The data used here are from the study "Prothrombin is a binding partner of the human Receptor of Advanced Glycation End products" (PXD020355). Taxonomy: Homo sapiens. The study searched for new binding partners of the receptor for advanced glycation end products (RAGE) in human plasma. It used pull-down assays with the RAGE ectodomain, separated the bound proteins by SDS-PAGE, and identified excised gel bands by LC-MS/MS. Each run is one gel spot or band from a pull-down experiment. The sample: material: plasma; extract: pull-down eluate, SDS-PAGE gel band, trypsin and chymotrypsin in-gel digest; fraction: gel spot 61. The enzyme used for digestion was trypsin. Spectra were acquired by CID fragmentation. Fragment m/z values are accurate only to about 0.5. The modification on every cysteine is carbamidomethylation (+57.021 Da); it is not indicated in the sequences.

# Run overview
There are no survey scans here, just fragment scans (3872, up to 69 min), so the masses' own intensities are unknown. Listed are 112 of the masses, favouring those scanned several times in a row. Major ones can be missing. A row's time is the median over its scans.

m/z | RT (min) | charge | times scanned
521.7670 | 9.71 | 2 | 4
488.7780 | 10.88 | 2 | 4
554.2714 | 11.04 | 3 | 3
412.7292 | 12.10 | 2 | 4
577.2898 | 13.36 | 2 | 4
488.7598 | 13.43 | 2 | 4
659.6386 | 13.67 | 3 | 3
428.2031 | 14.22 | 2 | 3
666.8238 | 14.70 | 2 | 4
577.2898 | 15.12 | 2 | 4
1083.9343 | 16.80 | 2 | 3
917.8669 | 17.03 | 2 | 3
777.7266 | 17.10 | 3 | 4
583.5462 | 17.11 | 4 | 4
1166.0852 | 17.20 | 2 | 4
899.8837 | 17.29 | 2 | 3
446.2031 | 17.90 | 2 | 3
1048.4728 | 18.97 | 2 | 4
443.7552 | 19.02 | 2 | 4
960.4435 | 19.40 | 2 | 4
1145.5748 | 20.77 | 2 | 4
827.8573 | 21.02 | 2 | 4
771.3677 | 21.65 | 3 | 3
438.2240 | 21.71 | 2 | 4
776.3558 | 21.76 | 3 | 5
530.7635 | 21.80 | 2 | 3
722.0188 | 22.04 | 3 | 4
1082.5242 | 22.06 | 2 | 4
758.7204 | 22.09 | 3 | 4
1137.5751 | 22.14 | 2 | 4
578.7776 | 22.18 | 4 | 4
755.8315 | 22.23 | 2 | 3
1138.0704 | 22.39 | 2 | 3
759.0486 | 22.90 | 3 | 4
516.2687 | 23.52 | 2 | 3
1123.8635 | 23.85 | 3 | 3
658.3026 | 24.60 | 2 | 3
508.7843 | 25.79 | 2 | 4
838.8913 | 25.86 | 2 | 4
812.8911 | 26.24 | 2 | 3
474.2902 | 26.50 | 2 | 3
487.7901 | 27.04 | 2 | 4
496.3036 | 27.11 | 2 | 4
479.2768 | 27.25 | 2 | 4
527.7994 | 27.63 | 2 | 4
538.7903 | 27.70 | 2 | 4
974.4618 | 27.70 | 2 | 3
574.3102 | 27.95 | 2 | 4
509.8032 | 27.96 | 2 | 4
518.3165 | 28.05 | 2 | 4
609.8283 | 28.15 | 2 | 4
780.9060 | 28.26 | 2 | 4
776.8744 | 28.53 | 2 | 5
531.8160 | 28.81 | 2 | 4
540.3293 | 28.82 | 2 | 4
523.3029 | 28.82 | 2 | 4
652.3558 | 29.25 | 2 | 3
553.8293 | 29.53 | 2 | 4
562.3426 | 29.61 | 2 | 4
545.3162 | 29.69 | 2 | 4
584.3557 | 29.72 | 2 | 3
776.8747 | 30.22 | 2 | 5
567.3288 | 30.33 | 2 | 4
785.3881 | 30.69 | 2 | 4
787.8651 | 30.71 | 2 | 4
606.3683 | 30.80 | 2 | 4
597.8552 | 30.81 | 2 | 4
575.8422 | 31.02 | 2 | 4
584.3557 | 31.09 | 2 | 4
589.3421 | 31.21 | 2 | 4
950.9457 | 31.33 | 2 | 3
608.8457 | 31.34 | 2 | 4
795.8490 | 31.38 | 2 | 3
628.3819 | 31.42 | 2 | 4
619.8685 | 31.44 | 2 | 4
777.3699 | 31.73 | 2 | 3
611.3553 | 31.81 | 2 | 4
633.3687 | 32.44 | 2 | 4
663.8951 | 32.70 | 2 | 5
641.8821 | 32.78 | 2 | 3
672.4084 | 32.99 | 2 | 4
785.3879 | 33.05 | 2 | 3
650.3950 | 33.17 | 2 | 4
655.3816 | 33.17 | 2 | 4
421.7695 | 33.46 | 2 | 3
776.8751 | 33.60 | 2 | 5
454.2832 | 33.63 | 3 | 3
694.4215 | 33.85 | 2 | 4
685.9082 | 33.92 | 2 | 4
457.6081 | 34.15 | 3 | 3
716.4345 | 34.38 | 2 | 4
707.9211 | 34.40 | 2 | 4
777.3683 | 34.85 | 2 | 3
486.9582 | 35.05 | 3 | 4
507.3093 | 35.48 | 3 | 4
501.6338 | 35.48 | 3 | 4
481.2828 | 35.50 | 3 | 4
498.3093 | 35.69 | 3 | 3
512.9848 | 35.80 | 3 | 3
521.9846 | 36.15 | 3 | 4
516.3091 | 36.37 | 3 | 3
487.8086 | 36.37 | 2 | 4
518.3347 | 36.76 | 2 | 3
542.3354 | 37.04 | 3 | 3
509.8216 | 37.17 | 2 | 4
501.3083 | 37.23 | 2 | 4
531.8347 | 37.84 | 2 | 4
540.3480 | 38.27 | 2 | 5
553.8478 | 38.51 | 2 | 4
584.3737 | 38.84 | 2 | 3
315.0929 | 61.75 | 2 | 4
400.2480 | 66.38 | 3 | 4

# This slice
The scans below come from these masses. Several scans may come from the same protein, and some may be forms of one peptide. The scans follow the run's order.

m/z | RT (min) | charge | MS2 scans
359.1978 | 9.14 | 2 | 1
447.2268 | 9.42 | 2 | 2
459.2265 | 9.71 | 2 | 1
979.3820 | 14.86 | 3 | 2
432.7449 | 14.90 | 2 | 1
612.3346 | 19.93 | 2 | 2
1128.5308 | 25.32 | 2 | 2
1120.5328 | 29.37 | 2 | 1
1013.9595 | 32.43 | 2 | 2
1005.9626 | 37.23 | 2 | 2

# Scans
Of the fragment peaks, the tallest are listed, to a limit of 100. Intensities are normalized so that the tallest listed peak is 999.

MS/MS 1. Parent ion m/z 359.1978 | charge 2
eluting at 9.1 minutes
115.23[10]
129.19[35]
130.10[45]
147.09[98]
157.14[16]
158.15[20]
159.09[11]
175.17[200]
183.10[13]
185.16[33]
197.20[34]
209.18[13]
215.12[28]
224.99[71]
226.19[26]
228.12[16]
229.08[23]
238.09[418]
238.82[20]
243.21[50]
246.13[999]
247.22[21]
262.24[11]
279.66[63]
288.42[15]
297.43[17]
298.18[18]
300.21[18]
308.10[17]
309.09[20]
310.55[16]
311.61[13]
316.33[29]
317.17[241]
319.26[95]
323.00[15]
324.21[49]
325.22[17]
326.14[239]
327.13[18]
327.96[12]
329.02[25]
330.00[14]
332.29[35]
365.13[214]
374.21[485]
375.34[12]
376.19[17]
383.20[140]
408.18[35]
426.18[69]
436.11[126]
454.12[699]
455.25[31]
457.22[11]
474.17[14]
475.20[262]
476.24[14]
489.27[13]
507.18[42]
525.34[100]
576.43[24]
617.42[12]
Interpreted peaks:
175.17 → y1
215.12 → a2
238.09 → y5^2
243.21 → b2
246.13 → y2
317.17 → y3
326.14 → b3-H2O
374.21 → y4
375.34 → y4 M+1
383.20 → b4-H2O
475.20 → y5
476.24 → y5 M+1
525.34 → b6-H2O
Call: ELTGAAR 0.99
From: Thrombospondin-1 (THBS1, P07996)

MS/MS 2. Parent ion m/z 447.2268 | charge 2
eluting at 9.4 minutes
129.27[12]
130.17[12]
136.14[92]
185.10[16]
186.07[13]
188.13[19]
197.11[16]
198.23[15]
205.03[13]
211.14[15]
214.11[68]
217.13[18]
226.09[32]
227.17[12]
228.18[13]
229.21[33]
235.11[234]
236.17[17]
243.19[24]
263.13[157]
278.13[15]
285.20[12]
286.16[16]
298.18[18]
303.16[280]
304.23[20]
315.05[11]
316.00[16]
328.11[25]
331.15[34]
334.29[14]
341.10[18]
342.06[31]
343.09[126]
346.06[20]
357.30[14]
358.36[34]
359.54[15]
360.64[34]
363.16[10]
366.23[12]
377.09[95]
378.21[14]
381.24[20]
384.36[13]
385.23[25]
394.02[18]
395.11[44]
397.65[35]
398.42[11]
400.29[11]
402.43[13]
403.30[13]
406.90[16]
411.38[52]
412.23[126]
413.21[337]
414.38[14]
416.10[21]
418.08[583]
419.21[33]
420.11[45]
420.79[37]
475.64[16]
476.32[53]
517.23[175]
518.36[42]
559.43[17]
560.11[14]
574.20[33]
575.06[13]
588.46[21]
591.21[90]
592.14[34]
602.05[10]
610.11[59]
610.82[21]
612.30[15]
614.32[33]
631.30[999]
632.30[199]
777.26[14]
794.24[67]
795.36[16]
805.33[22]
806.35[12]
Interpreted peaks:
136.14 → Y immonium
235.11 → a2
263.13 → b2
303.16 → y2
377.09 → b3
378.21 → b3 M+1
397.65 → y6^2
418.08 → y3
419.21 → y3 M+1
476.32 → b4
517.23 → y4
518.36 → y4 M+1
574.20 → b5-NH3
575.06 → b5-NH3 M+1
591.21 → b5
592.14 → b5 M+1
614.32 → y5-NH3
631.30 → y5
632.30 → y5 M+1
Call: VYNVDQR 0.99
From: Thrombospondin-1 (THBS1, P07996)

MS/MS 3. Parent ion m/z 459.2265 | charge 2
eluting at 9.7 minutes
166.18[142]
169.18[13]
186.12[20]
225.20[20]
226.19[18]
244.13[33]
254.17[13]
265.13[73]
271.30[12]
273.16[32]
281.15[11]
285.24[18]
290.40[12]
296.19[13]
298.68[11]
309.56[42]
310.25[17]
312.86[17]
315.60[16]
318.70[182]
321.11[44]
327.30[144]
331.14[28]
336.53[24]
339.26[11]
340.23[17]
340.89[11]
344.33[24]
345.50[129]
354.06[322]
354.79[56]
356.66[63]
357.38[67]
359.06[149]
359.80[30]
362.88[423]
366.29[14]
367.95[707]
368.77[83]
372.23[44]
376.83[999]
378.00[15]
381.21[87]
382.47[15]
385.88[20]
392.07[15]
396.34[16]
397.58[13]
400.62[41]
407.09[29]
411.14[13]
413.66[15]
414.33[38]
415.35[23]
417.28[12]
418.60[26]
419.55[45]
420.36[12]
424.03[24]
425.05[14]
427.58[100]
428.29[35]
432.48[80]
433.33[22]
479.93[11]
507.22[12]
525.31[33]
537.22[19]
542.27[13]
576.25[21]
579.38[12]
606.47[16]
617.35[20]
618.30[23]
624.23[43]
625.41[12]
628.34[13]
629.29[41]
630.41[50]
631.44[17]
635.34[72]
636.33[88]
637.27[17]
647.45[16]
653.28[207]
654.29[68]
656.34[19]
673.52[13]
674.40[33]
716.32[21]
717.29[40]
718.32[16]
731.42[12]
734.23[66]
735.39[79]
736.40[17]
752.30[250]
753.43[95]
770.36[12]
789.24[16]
Interpreted peaks:
166.18 → y1
244.13 → b2
265.13 → y2
327.30 → b6^2
376.83 → b7^2
381.21 → b3
525.31 → b5
635.34 → b6-H2O
636.33 → b6-NH3
637.27 → b6-NH3 M+1
653.28 → b6
654.29 → b6 M+1
674.40 → y6
735.39 → b7-NH3
736.40 → b7-NH3 M+1
752.30 → b7
753.43 → b7 M+1
Call: KDHSGQVF 0.99
From: Thrombospondin-1 (THBS1, P07996)

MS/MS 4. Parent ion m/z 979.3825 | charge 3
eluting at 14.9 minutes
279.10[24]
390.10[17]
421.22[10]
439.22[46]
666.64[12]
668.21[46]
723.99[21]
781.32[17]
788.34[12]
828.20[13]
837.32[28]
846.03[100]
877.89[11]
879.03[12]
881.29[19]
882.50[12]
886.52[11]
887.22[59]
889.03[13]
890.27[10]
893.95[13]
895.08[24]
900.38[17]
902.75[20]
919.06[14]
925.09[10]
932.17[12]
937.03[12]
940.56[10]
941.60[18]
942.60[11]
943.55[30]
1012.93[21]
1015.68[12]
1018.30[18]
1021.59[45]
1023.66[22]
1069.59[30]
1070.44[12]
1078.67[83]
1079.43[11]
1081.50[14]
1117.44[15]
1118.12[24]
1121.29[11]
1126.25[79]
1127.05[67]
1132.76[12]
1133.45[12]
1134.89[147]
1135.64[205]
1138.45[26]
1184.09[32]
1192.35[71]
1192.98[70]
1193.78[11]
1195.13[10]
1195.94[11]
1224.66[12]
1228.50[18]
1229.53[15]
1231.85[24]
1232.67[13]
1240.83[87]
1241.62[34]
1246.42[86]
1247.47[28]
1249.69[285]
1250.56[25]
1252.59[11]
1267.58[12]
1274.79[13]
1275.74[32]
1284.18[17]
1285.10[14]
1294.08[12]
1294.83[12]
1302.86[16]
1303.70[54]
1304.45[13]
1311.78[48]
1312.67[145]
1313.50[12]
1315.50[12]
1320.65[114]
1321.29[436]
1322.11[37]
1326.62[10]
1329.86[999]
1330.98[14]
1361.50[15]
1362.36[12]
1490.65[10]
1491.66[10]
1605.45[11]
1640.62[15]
Interpreted peaks:
279.10 → y2
439.22 → y3
668.21 → y5
723.99 → y12^2
846.03 → y14^2
1021.59 → b18^2
1069.59 → b19-H2O^2
1078.67 → b19^2
1134.89 → b20^2
1138.45 → y19^2
1192.35 → b21^2
1240.83 → b22-H2O^2 or b22-NH3^2
1246.42 → b11
1247.47 → b11 M+1
1249.69 → b22^2
1275.74 → y21^2
1320.65 → b23-H2O^2
1321.29 → b23-NH3^2
1329.86 → b23^2
Call: IGDTCDNNQDIDEDGHQNNLDNCPY 0.99
From: Thrombospondin-1 (THBS1, P07996)

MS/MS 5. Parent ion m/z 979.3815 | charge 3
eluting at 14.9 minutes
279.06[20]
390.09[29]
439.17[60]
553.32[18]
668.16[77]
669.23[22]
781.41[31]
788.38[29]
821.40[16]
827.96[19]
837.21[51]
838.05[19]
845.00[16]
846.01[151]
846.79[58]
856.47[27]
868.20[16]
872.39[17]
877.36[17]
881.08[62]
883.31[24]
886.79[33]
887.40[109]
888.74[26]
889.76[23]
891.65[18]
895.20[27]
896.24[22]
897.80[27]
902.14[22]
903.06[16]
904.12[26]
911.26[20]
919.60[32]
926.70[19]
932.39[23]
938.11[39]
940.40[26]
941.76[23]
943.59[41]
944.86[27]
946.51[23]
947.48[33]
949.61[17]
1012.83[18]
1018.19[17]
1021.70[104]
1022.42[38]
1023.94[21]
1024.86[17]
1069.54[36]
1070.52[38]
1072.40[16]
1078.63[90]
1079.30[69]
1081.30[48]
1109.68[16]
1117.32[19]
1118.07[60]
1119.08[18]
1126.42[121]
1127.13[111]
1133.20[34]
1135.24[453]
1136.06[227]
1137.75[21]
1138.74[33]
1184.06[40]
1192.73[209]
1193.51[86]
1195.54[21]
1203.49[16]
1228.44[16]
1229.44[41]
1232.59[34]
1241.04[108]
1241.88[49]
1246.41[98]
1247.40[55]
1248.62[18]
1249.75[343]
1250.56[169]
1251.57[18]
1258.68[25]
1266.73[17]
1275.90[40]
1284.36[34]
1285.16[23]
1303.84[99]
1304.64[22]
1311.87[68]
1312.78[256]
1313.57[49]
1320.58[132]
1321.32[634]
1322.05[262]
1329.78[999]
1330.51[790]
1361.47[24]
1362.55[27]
The same precursor as scan 4 and at about the same time. Recurring here: scan 4's b19^2, b20^2, b21^2, b22^2, b23^2, y3, y5 and y14^2.
Interpreted peaks:
439.17 → y3
668.16 → y5
669.23 → y5 M+1
781.41 → y6
788.38 → y13^2
846.01 → y14^2
1021.70 → b18^2
1023.94 → y17^2
1078.63 → b19^2
1126.42 → b20-NH3^2 or b20-H2O^2
1135.24 → b20^2
1192.73 → b21^2
1195.54 → y20^2
1229.44 → b11-NH3
1246.41 → b11
1247.40 → b11 M+1
1249.75 → b22^2
1320.58 → b23-H2O^2
1329.78 → b23^2
1361.47 → b12
Call: IGDTCDNNQDIDEDGHQNNLDNCPY 0.99
From: Thrombospondin-1 (THBS1, P07996)

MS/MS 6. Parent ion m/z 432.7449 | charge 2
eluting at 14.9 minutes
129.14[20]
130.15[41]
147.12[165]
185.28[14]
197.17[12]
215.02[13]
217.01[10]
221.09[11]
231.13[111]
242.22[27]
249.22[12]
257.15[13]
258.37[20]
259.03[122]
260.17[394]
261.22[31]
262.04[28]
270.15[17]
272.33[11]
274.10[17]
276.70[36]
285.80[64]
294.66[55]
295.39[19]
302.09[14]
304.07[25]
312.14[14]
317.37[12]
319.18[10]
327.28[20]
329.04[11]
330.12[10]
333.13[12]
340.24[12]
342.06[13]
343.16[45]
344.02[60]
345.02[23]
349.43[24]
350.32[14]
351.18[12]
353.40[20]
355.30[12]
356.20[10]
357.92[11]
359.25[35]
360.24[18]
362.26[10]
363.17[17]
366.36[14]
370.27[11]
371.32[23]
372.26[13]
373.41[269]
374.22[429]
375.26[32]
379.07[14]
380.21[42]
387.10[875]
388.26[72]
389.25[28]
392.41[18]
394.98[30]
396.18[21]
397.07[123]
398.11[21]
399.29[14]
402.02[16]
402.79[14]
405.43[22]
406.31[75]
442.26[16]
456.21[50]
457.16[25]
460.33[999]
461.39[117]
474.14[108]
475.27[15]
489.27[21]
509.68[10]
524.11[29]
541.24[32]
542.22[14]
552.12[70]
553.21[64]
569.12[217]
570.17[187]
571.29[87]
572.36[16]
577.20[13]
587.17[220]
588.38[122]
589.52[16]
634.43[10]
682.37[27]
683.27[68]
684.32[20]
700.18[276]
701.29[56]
Interpreted peaks:
129.14 → y1-H2O
130.15 → y1-NH3
147.12 → y1
231.13 → y4^2
242.22 → y2-H2O
259.03 → b2-H2O
260.17 → y2
373.41 → y3
387.10 → b3-H2O
460.33 → y4
461.39 → y4 M+1
474.14 → b4-H2O
475.27 → b4-H2O M+1
588.38 → y5
589.52 → y5 M+1
Call: EFQSLLK 0.99
From: Multimerin-1 (MMRN1, Q13201)

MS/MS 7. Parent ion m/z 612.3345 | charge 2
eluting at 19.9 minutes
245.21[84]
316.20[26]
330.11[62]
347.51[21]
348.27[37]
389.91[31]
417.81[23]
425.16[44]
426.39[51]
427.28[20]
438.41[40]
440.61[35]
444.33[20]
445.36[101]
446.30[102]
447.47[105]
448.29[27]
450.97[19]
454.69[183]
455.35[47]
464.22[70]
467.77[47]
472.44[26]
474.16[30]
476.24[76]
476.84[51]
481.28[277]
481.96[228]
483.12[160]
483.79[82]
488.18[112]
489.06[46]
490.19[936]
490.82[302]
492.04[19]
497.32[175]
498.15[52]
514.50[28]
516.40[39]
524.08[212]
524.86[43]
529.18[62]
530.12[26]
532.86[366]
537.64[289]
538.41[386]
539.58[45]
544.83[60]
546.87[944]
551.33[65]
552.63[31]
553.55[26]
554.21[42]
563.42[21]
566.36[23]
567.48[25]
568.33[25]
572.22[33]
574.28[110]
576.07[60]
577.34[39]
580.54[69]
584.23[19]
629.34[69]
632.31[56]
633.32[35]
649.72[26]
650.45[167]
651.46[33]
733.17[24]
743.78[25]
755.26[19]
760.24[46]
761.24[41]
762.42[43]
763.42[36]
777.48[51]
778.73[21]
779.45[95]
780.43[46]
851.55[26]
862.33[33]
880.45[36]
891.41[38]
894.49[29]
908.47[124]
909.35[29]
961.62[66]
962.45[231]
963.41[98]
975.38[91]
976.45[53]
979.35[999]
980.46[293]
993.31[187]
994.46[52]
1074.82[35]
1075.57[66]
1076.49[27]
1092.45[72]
Interpreted peaks:
245.21 → y2
316.20 → y3
348.27 → b3-NH3
445.36 → y4
446.30 → b4-H2O
464.22 → b4
490.19 → b9^2
546.87 → b10^2
551.33 → b5
574.28 → y5
632.31 → b6-H2O
650.45 → b6
651.46 → b6 M+1
762.42 → b7-NH3
779.45 → b7
780.43 → b7 M+1
891.41 → b8-NH3
908.47 → b8
909.35 → b8 M+1
962.45 → b9-NH3
963.41 → b9-NH3 M+1
979.35 → b9
980.46 → b9 M+1
1075.57 → b10-NH3
1076.49 → b10-NH3 M+1
1092.45 → b10
Call: QHVVSVEEALL 0.99
From: Thrombospondin-1 (THBS1, P07996)

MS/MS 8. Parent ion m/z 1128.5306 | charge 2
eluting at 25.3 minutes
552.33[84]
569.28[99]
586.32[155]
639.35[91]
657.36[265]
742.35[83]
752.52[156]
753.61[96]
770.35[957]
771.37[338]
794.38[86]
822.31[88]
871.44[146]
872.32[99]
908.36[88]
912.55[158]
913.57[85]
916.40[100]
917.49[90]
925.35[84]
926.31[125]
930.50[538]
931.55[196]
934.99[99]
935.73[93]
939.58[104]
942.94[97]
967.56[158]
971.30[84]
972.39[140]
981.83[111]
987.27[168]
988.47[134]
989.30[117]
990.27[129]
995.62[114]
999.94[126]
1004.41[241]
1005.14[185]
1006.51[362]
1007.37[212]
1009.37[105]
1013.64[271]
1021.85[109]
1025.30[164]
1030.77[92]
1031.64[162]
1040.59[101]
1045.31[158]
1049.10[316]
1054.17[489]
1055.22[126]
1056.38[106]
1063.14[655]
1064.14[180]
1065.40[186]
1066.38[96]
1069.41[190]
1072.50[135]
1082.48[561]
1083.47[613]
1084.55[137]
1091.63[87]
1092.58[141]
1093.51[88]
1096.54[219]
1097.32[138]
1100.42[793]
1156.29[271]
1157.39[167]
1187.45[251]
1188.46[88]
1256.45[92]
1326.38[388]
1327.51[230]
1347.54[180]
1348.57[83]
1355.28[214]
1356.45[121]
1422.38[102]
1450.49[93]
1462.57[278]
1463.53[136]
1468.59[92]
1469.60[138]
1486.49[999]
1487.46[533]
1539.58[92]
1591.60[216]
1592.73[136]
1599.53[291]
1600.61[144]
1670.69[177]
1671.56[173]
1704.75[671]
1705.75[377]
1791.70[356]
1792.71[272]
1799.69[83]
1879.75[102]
Interpreted peaks:
586.32 → b5
657.36 → b6
742.35 → a7
770.35 → b7
771.37 → b7 M+1
794.38 → y7
930.50 → b8
931.55 → b8 M+1
987.27 → b9
988.47 → b9 M+1
1063.14 → b19^2
1069.41 → y9
1072.50 → a10
1082.48 → b10-H2O
1083.47 → b10-NH3
1084.55 → b10-NH3 M+1
1100.42 → b10
1156.29 → y10
1157.39 → y10 M+1
1187.45 → b11
1188.46 → b11 M+1
1326.38 → y12
1327.51 → y12 M+1
1347.54 → b12
1348.57 → b12 M+1
1462.57 → b13
1463.53 → b13 M+1
1486.49 → y13
1487.46 → y13 M+1
1591.60 → b14
1592.73 → b14 M+1
1599.53 → y14
1600.61 → y14 M+1
1670.69 → y15
1671.56 → y15 M+1
1704.75 → b15
1705.75 → b15 M+1
1791.70 → b16
1792.71 → b16 M+1
Call: TKDLQAICGISCDELSSM[+15.9949]VL 0.99
From: Thrombospondin-1 (THBS1, P07996)

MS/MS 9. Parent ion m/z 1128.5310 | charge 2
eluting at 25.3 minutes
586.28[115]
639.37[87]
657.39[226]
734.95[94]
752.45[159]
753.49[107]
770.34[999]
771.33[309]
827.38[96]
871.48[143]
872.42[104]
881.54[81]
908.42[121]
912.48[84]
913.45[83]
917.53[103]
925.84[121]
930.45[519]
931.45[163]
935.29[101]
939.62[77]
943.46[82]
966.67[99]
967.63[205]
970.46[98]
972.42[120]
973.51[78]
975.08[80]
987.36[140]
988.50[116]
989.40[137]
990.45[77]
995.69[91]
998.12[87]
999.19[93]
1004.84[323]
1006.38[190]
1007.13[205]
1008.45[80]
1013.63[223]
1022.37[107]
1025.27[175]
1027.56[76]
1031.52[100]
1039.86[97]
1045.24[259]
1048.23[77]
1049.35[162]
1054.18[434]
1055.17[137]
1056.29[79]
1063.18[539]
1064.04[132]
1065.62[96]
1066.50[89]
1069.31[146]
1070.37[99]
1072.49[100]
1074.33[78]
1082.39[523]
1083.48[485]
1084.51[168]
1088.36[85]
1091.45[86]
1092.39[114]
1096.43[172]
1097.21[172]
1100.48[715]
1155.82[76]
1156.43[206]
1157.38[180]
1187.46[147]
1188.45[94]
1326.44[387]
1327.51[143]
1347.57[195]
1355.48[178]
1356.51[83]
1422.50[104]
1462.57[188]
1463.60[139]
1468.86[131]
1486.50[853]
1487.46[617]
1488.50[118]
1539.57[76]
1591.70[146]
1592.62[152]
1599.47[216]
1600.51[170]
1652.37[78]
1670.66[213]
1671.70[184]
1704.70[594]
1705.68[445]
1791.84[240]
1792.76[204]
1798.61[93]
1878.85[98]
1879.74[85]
The same precursor as scan 8 and at about the same time. Recurring here: that scan's b15, b16, b19^2, y9, y10, y12, y13 and y15.
Interpreted peaks:
586.28 → b5
657.39 → b6
752.45 → b7-H2O
770.34 → b7
771.33 → b7 M+1
930.45 → b8
931.45 → b8 M+1
970.46 → b9-NH3
987.36 → b9
1063.18 → b19^2
1069.31 → y9
1070.37 → y9 M+1
1072.49 → a10
1082.39 → b10-H2O
1100.48 → b10
1156.43 → y10
1157.38 → y10 M+1
1187.46 → b11
1188.45 → b11 M+1
1326.44 → y12
1327.51 → y12 M+1
1347.57 → b12
1462.57 → b13
1463.60 → b13 M+1
1486.50 → y13
1487.46 → y13 M+1
1591.70 → b14
1592.62 → b14 M+1
1670.66 → y15
1671.70 → y15 M+1
1704.70 → b15
1705.68 → b15 M+1
1791.84 → b16
1792.76 → b16 M+1
1798.61 → y16
1878.85 → b17
1879.74 → b17 M+1
Call: TKDLQAICGISCDELSSM[+15.9949]VL 0.99
From: Thrombospondin-1 (THBS1, P07996)

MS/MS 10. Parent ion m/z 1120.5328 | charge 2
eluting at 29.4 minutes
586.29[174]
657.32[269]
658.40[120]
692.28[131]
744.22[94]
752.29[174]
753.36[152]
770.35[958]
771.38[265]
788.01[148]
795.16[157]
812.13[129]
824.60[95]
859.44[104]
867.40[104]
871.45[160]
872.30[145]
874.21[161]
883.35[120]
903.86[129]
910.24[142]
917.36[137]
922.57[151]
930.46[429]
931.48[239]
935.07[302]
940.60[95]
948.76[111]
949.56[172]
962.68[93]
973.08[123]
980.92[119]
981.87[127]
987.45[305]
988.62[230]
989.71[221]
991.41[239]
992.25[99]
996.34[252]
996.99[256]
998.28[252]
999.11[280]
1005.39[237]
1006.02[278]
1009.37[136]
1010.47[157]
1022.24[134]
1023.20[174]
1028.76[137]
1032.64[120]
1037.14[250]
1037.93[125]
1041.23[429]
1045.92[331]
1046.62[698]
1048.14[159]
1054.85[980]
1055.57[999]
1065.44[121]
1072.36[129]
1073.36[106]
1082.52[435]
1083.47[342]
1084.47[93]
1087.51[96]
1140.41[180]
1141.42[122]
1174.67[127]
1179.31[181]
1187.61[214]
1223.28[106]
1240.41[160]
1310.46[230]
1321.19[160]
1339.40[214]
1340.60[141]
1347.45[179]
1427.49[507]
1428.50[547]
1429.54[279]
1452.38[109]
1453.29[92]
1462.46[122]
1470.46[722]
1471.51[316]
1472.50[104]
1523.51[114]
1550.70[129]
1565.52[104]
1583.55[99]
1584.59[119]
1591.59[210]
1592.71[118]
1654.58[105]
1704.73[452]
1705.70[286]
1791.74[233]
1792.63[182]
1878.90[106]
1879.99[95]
Against scan 8, the neutral mass is about 16.00 Da lighter. Shared peaks include scan 8's b6, b7, b8, b9, b11, b14, b15 and b16. Shifted by that mass, divided by the ion's charge: scan 8's b19^2 to 1054.85, y10 to 1140.41, y12 to 1310.46, y13 to 1470.46, y14 to 1583.55.
Interpreted peaks:
586.29 → b5
657.32 → b6
658.40 → b6 M+1
752.29 → b7-H2O
770.35 → b7
771.38 → b7 M+1
930.46 → b8
931.48 → b8 M+1
987.45 → b9
988.62 → b9 M+1
1054.85 → b19^2
1082.52 → b10-H2O
1083.47 → b10-H2O M+1
1140.41 → y10
1141.42 → y10 M+1
1187.61 → b11
1310.46 → y12
1470.46 → y13
1471.51 → y13 M+1
1583.55 → y14
1584.59 → y14 M+1
1591.59 → b14
1592.71 → b14 M+1
1654.58 → y15
1704.73 → b15
1705.70 → b15 M+1
1791.74 → b16
1792.63 → b16 M+1
1878.90 → b17
1879.99 → b17 M+1
Call: TKDLQAICGISCDELSSMVL 0.99
From: Thrombospondin-1 (THBS1, P07996)

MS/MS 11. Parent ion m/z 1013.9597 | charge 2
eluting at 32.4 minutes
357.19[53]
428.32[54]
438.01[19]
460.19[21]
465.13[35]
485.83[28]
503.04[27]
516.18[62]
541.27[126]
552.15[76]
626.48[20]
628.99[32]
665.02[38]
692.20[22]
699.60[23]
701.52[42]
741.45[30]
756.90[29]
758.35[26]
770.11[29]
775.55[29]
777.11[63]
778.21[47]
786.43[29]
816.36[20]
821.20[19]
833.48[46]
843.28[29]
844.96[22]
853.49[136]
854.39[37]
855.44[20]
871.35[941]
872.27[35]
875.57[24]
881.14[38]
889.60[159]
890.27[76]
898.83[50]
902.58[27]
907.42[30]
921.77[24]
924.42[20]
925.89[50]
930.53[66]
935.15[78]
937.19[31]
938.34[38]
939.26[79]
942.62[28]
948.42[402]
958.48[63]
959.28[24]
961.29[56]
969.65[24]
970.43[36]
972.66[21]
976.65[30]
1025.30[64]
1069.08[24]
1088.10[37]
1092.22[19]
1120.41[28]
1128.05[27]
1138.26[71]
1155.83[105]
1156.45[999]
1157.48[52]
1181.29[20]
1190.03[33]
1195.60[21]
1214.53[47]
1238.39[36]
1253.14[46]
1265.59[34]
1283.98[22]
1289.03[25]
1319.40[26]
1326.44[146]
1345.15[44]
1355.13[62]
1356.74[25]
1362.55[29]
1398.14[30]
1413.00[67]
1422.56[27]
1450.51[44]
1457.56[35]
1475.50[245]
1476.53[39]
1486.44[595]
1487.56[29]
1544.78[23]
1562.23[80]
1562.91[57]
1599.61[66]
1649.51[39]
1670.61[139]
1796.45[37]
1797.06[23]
Compared with scan 8, the neutral mass is about 229.14 Da lighter. Recurring here: that scan's y10, y12, y13, y14 and y15. Shifted by that mass: that scan's b5 to 357.19 (b3 here), b7 to 541.27 (b5 here), b9 to 758.35 (b7 here), b10 to 871.35 (b8 here), b11 to 958.48 (b9 here).
Interpreted peaks:
357.19 → b3
465.13 → y4
541.27 → b5
552.15 → y5
758.35 → b7
843.28 → a8
853.49 → b8-H2O
871.35 → b8
872.27 → b8 M+1
958.48 → b9
1156.45 → y10
1157.48 → y10 M+1
1326.44 → y12
1362.55 → b12
1457.56 → b13-H2O
1475.50 → b13
1476.53 → b13 M+1
1486.44 → y13
1487.56 → y13 M+1
1599.61 → y14
1649.51 → b15
1670.61 → y15
Call: DLQAICGISCDELSSM[+15.9949]VL 0.99
From: Thrombospondin-1 (THBS1, P07996)

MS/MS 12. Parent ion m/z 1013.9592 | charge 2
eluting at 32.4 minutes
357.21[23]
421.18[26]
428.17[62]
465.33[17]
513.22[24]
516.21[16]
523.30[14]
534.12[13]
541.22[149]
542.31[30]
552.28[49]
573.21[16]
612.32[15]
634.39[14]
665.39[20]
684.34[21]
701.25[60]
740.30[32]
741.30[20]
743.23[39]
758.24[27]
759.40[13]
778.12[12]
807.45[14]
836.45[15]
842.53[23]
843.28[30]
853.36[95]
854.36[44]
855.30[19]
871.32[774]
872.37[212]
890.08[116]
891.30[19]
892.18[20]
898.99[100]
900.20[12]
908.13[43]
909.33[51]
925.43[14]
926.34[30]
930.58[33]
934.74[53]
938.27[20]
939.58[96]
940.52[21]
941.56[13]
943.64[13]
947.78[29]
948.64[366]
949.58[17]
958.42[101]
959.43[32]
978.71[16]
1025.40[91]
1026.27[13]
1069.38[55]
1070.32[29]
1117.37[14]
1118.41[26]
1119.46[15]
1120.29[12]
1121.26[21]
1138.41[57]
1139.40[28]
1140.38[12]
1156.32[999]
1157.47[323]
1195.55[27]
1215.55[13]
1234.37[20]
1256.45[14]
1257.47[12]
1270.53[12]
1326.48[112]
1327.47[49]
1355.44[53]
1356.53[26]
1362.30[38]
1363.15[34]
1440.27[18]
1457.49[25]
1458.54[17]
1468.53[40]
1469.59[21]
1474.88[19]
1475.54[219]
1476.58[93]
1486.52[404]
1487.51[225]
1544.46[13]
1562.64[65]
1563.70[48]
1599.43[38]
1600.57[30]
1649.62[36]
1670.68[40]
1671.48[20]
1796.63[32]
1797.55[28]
Same precursor as scan 11 and at about the same time. Recurring here: that scan's b9, b13, b15, y5, y10, y12, y13 and y15.
Interpreted peaks:
357.21 → b3
428.17 → b4
513.22 → a5
541.22 → b5
542.31 → b5 M+1
552.28 → y5
665.39 → y6
684.34 → b6-NH3
701.25 → b6
740.30 → b7-H2O
758.24 → b7
759.40 → b7 M+1
843.28 → a8
853.36 → b8-H2O
871.32 → b8
872.37 → b8 M+1
909.33 → y8
958.42 → b9
959.43 → b9 M+1
1069.38 → y9
1070.32 → y9 M+1
1118.41 → b10
1119.46 → b10 M+1
1138.41 → y10-H2O
1139.40 → y10-H2O M+1
1156.32 → y10
1157.47 → y10 M+1
1326.48 → y12
1327.47 → y12 M+1
1457.49 → b13-H2O
1468.53 → y13-H2O
1469.59 → y13-H2O M+1
1475.54 → b13
1476.58 → b13 M+1
1486.52 → y13
1487.51 → y13 M+1
1562.64 → b14
1563.70 → b14 M+1
1649.62 → b15
1670.68 → y15
1671.48 → y15 M+1
1796.63 → b16
1797.55 → b16 M+1
Call: DLQAICGISCDELSSM[+15.9949]VL 0.99
From: Thrombospondin-1 (THBS1, P07996)

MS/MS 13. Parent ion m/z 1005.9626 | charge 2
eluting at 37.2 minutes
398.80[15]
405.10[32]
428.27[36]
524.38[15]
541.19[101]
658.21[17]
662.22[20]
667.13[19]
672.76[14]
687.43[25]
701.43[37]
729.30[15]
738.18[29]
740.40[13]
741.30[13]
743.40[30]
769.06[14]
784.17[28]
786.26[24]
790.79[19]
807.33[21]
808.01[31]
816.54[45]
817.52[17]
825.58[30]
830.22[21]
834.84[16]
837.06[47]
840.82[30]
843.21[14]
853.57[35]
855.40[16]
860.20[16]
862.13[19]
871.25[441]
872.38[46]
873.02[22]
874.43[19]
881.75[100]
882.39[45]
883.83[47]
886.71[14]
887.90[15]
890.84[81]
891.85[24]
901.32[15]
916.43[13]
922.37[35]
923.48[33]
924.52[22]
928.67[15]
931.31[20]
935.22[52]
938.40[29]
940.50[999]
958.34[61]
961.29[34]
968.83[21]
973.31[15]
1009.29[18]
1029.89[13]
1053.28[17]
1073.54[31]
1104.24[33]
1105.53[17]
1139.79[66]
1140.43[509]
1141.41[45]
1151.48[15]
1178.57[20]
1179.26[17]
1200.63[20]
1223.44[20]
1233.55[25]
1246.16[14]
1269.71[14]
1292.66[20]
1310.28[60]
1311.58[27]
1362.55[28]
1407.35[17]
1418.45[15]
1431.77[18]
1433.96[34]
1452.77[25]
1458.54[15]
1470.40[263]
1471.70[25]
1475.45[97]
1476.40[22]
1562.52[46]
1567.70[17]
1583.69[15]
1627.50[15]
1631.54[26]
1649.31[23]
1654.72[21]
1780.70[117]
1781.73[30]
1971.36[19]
Relative to scan 12, the neutral mass is about 15.99 Da lighter. Recurring here: that scan's b4, b5, b8, b9, b13 and b14. Shifted by that mass: scan 12's b16 to 1780.70, y10 to 1140.43, y13 to 1470.40, y15 to 1654.72.
Interpreted peaks:
428.27 → b4
541.19 → b5
871.25 → b8
872.38 → b8 M+1
940.50 → b9-H2O
958.34 → b9
1140.43 → y10
1141.41 → y10 M+1
1233.55 → b11
1362.55 → b12
1470.40 → y13
1475.45 → b13
1476.40 → b13 M+1
1562.52 → b14
1631.54 → b15-H2O
1654.72 → y15
1780.70 → b16
1781.73 → b16 M+1
Call: DLQAICGISCDELSSMVL 0.98
From: Thrombospondin-1 (THBS1, P07996)

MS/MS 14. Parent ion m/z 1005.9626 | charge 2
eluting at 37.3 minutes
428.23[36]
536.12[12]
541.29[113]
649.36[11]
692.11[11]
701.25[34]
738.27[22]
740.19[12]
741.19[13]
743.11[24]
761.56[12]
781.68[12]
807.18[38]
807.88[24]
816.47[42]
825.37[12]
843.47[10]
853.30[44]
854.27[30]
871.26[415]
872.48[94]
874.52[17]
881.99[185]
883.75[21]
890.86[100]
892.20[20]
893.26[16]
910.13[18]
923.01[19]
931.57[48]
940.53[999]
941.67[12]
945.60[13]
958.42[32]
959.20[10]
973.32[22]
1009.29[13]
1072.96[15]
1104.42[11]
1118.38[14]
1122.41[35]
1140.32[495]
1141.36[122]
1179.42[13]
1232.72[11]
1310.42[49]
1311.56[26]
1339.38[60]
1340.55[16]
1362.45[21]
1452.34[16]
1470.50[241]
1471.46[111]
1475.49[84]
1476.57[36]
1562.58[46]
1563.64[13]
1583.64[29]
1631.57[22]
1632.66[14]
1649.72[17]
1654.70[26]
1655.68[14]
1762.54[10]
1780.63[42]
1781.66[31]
The same precursor as scan 13 and at about the same time. The peaks in common include scan 13's b9, b12, b13, b14, b16, y10, y13 and y15.
Interpreted peaks:
428.23 → b4
541.29 → b5
701.25 → b6
853.30 → b8-H2O
871.26 → b8
940.53 → b9-H2O
941.67 → b9-H2O M+1
958.42 → b9
1122.41 → y10-H2O
1140.32 → y10
1141.36 → y10 M+1
1310.42 → y12
1311.56 → y12 M+1
1362.45 → b12
1470.50 → y13
1471.46 → y13 M+1
1475.49 → b13
1476.57 → b13 M+1
1562.58 → b14
1563.64 → b14 M+1
1583.64 → y14
1631.57 → b15-H2O
1654.70 → y15
1655.68 → y15 M+1
1780.63 → b16
1781.66 → b16 M+1
Call: DLQAICGISCDELSSMVL 0.99
From: Thrombospondin-1 (THBS1, P07996)

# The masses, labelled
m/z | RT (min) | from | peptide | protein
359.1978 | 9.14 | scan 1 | ELTGAAR | THBS1
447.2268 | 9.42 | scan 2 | VYNVDQR | THBS1
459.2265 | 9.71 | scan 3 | KDHSGQVF | THBS1
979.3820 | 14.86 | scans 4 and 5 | IGDTCDNNQDIDEDGHQNNLDNCPY | THBS1
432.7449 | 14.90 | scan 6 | EFQSLLK | MMRN1
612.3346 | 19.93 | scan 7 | QHVVSVEEALL | THBS1
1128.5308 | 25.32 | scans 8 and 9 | TKDLQAICGISCDELSSM[+15.9949]VL | THBS1
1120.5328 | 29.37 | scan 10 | TKDLQAICGISCDELSSMVL | THBS1
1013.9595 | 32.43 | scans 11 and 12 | DLQAICGISCDELSSM[+15.9949]VL | THBS1
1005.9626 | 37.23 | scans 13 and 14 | DLQAICGISCDELSSMVL | THBS1

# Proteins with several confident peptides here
- Scans 1, 2, 3, 4, 5, 7, 8, 9, 10, 11, 12, 13 and 14: 7 peptides of Thrombospondin-1 (THBS1, P07996). These scans cover residues 35-41, 110-117, 138-148, 263-282, 816-822 and 852-876 of its 1170 residues.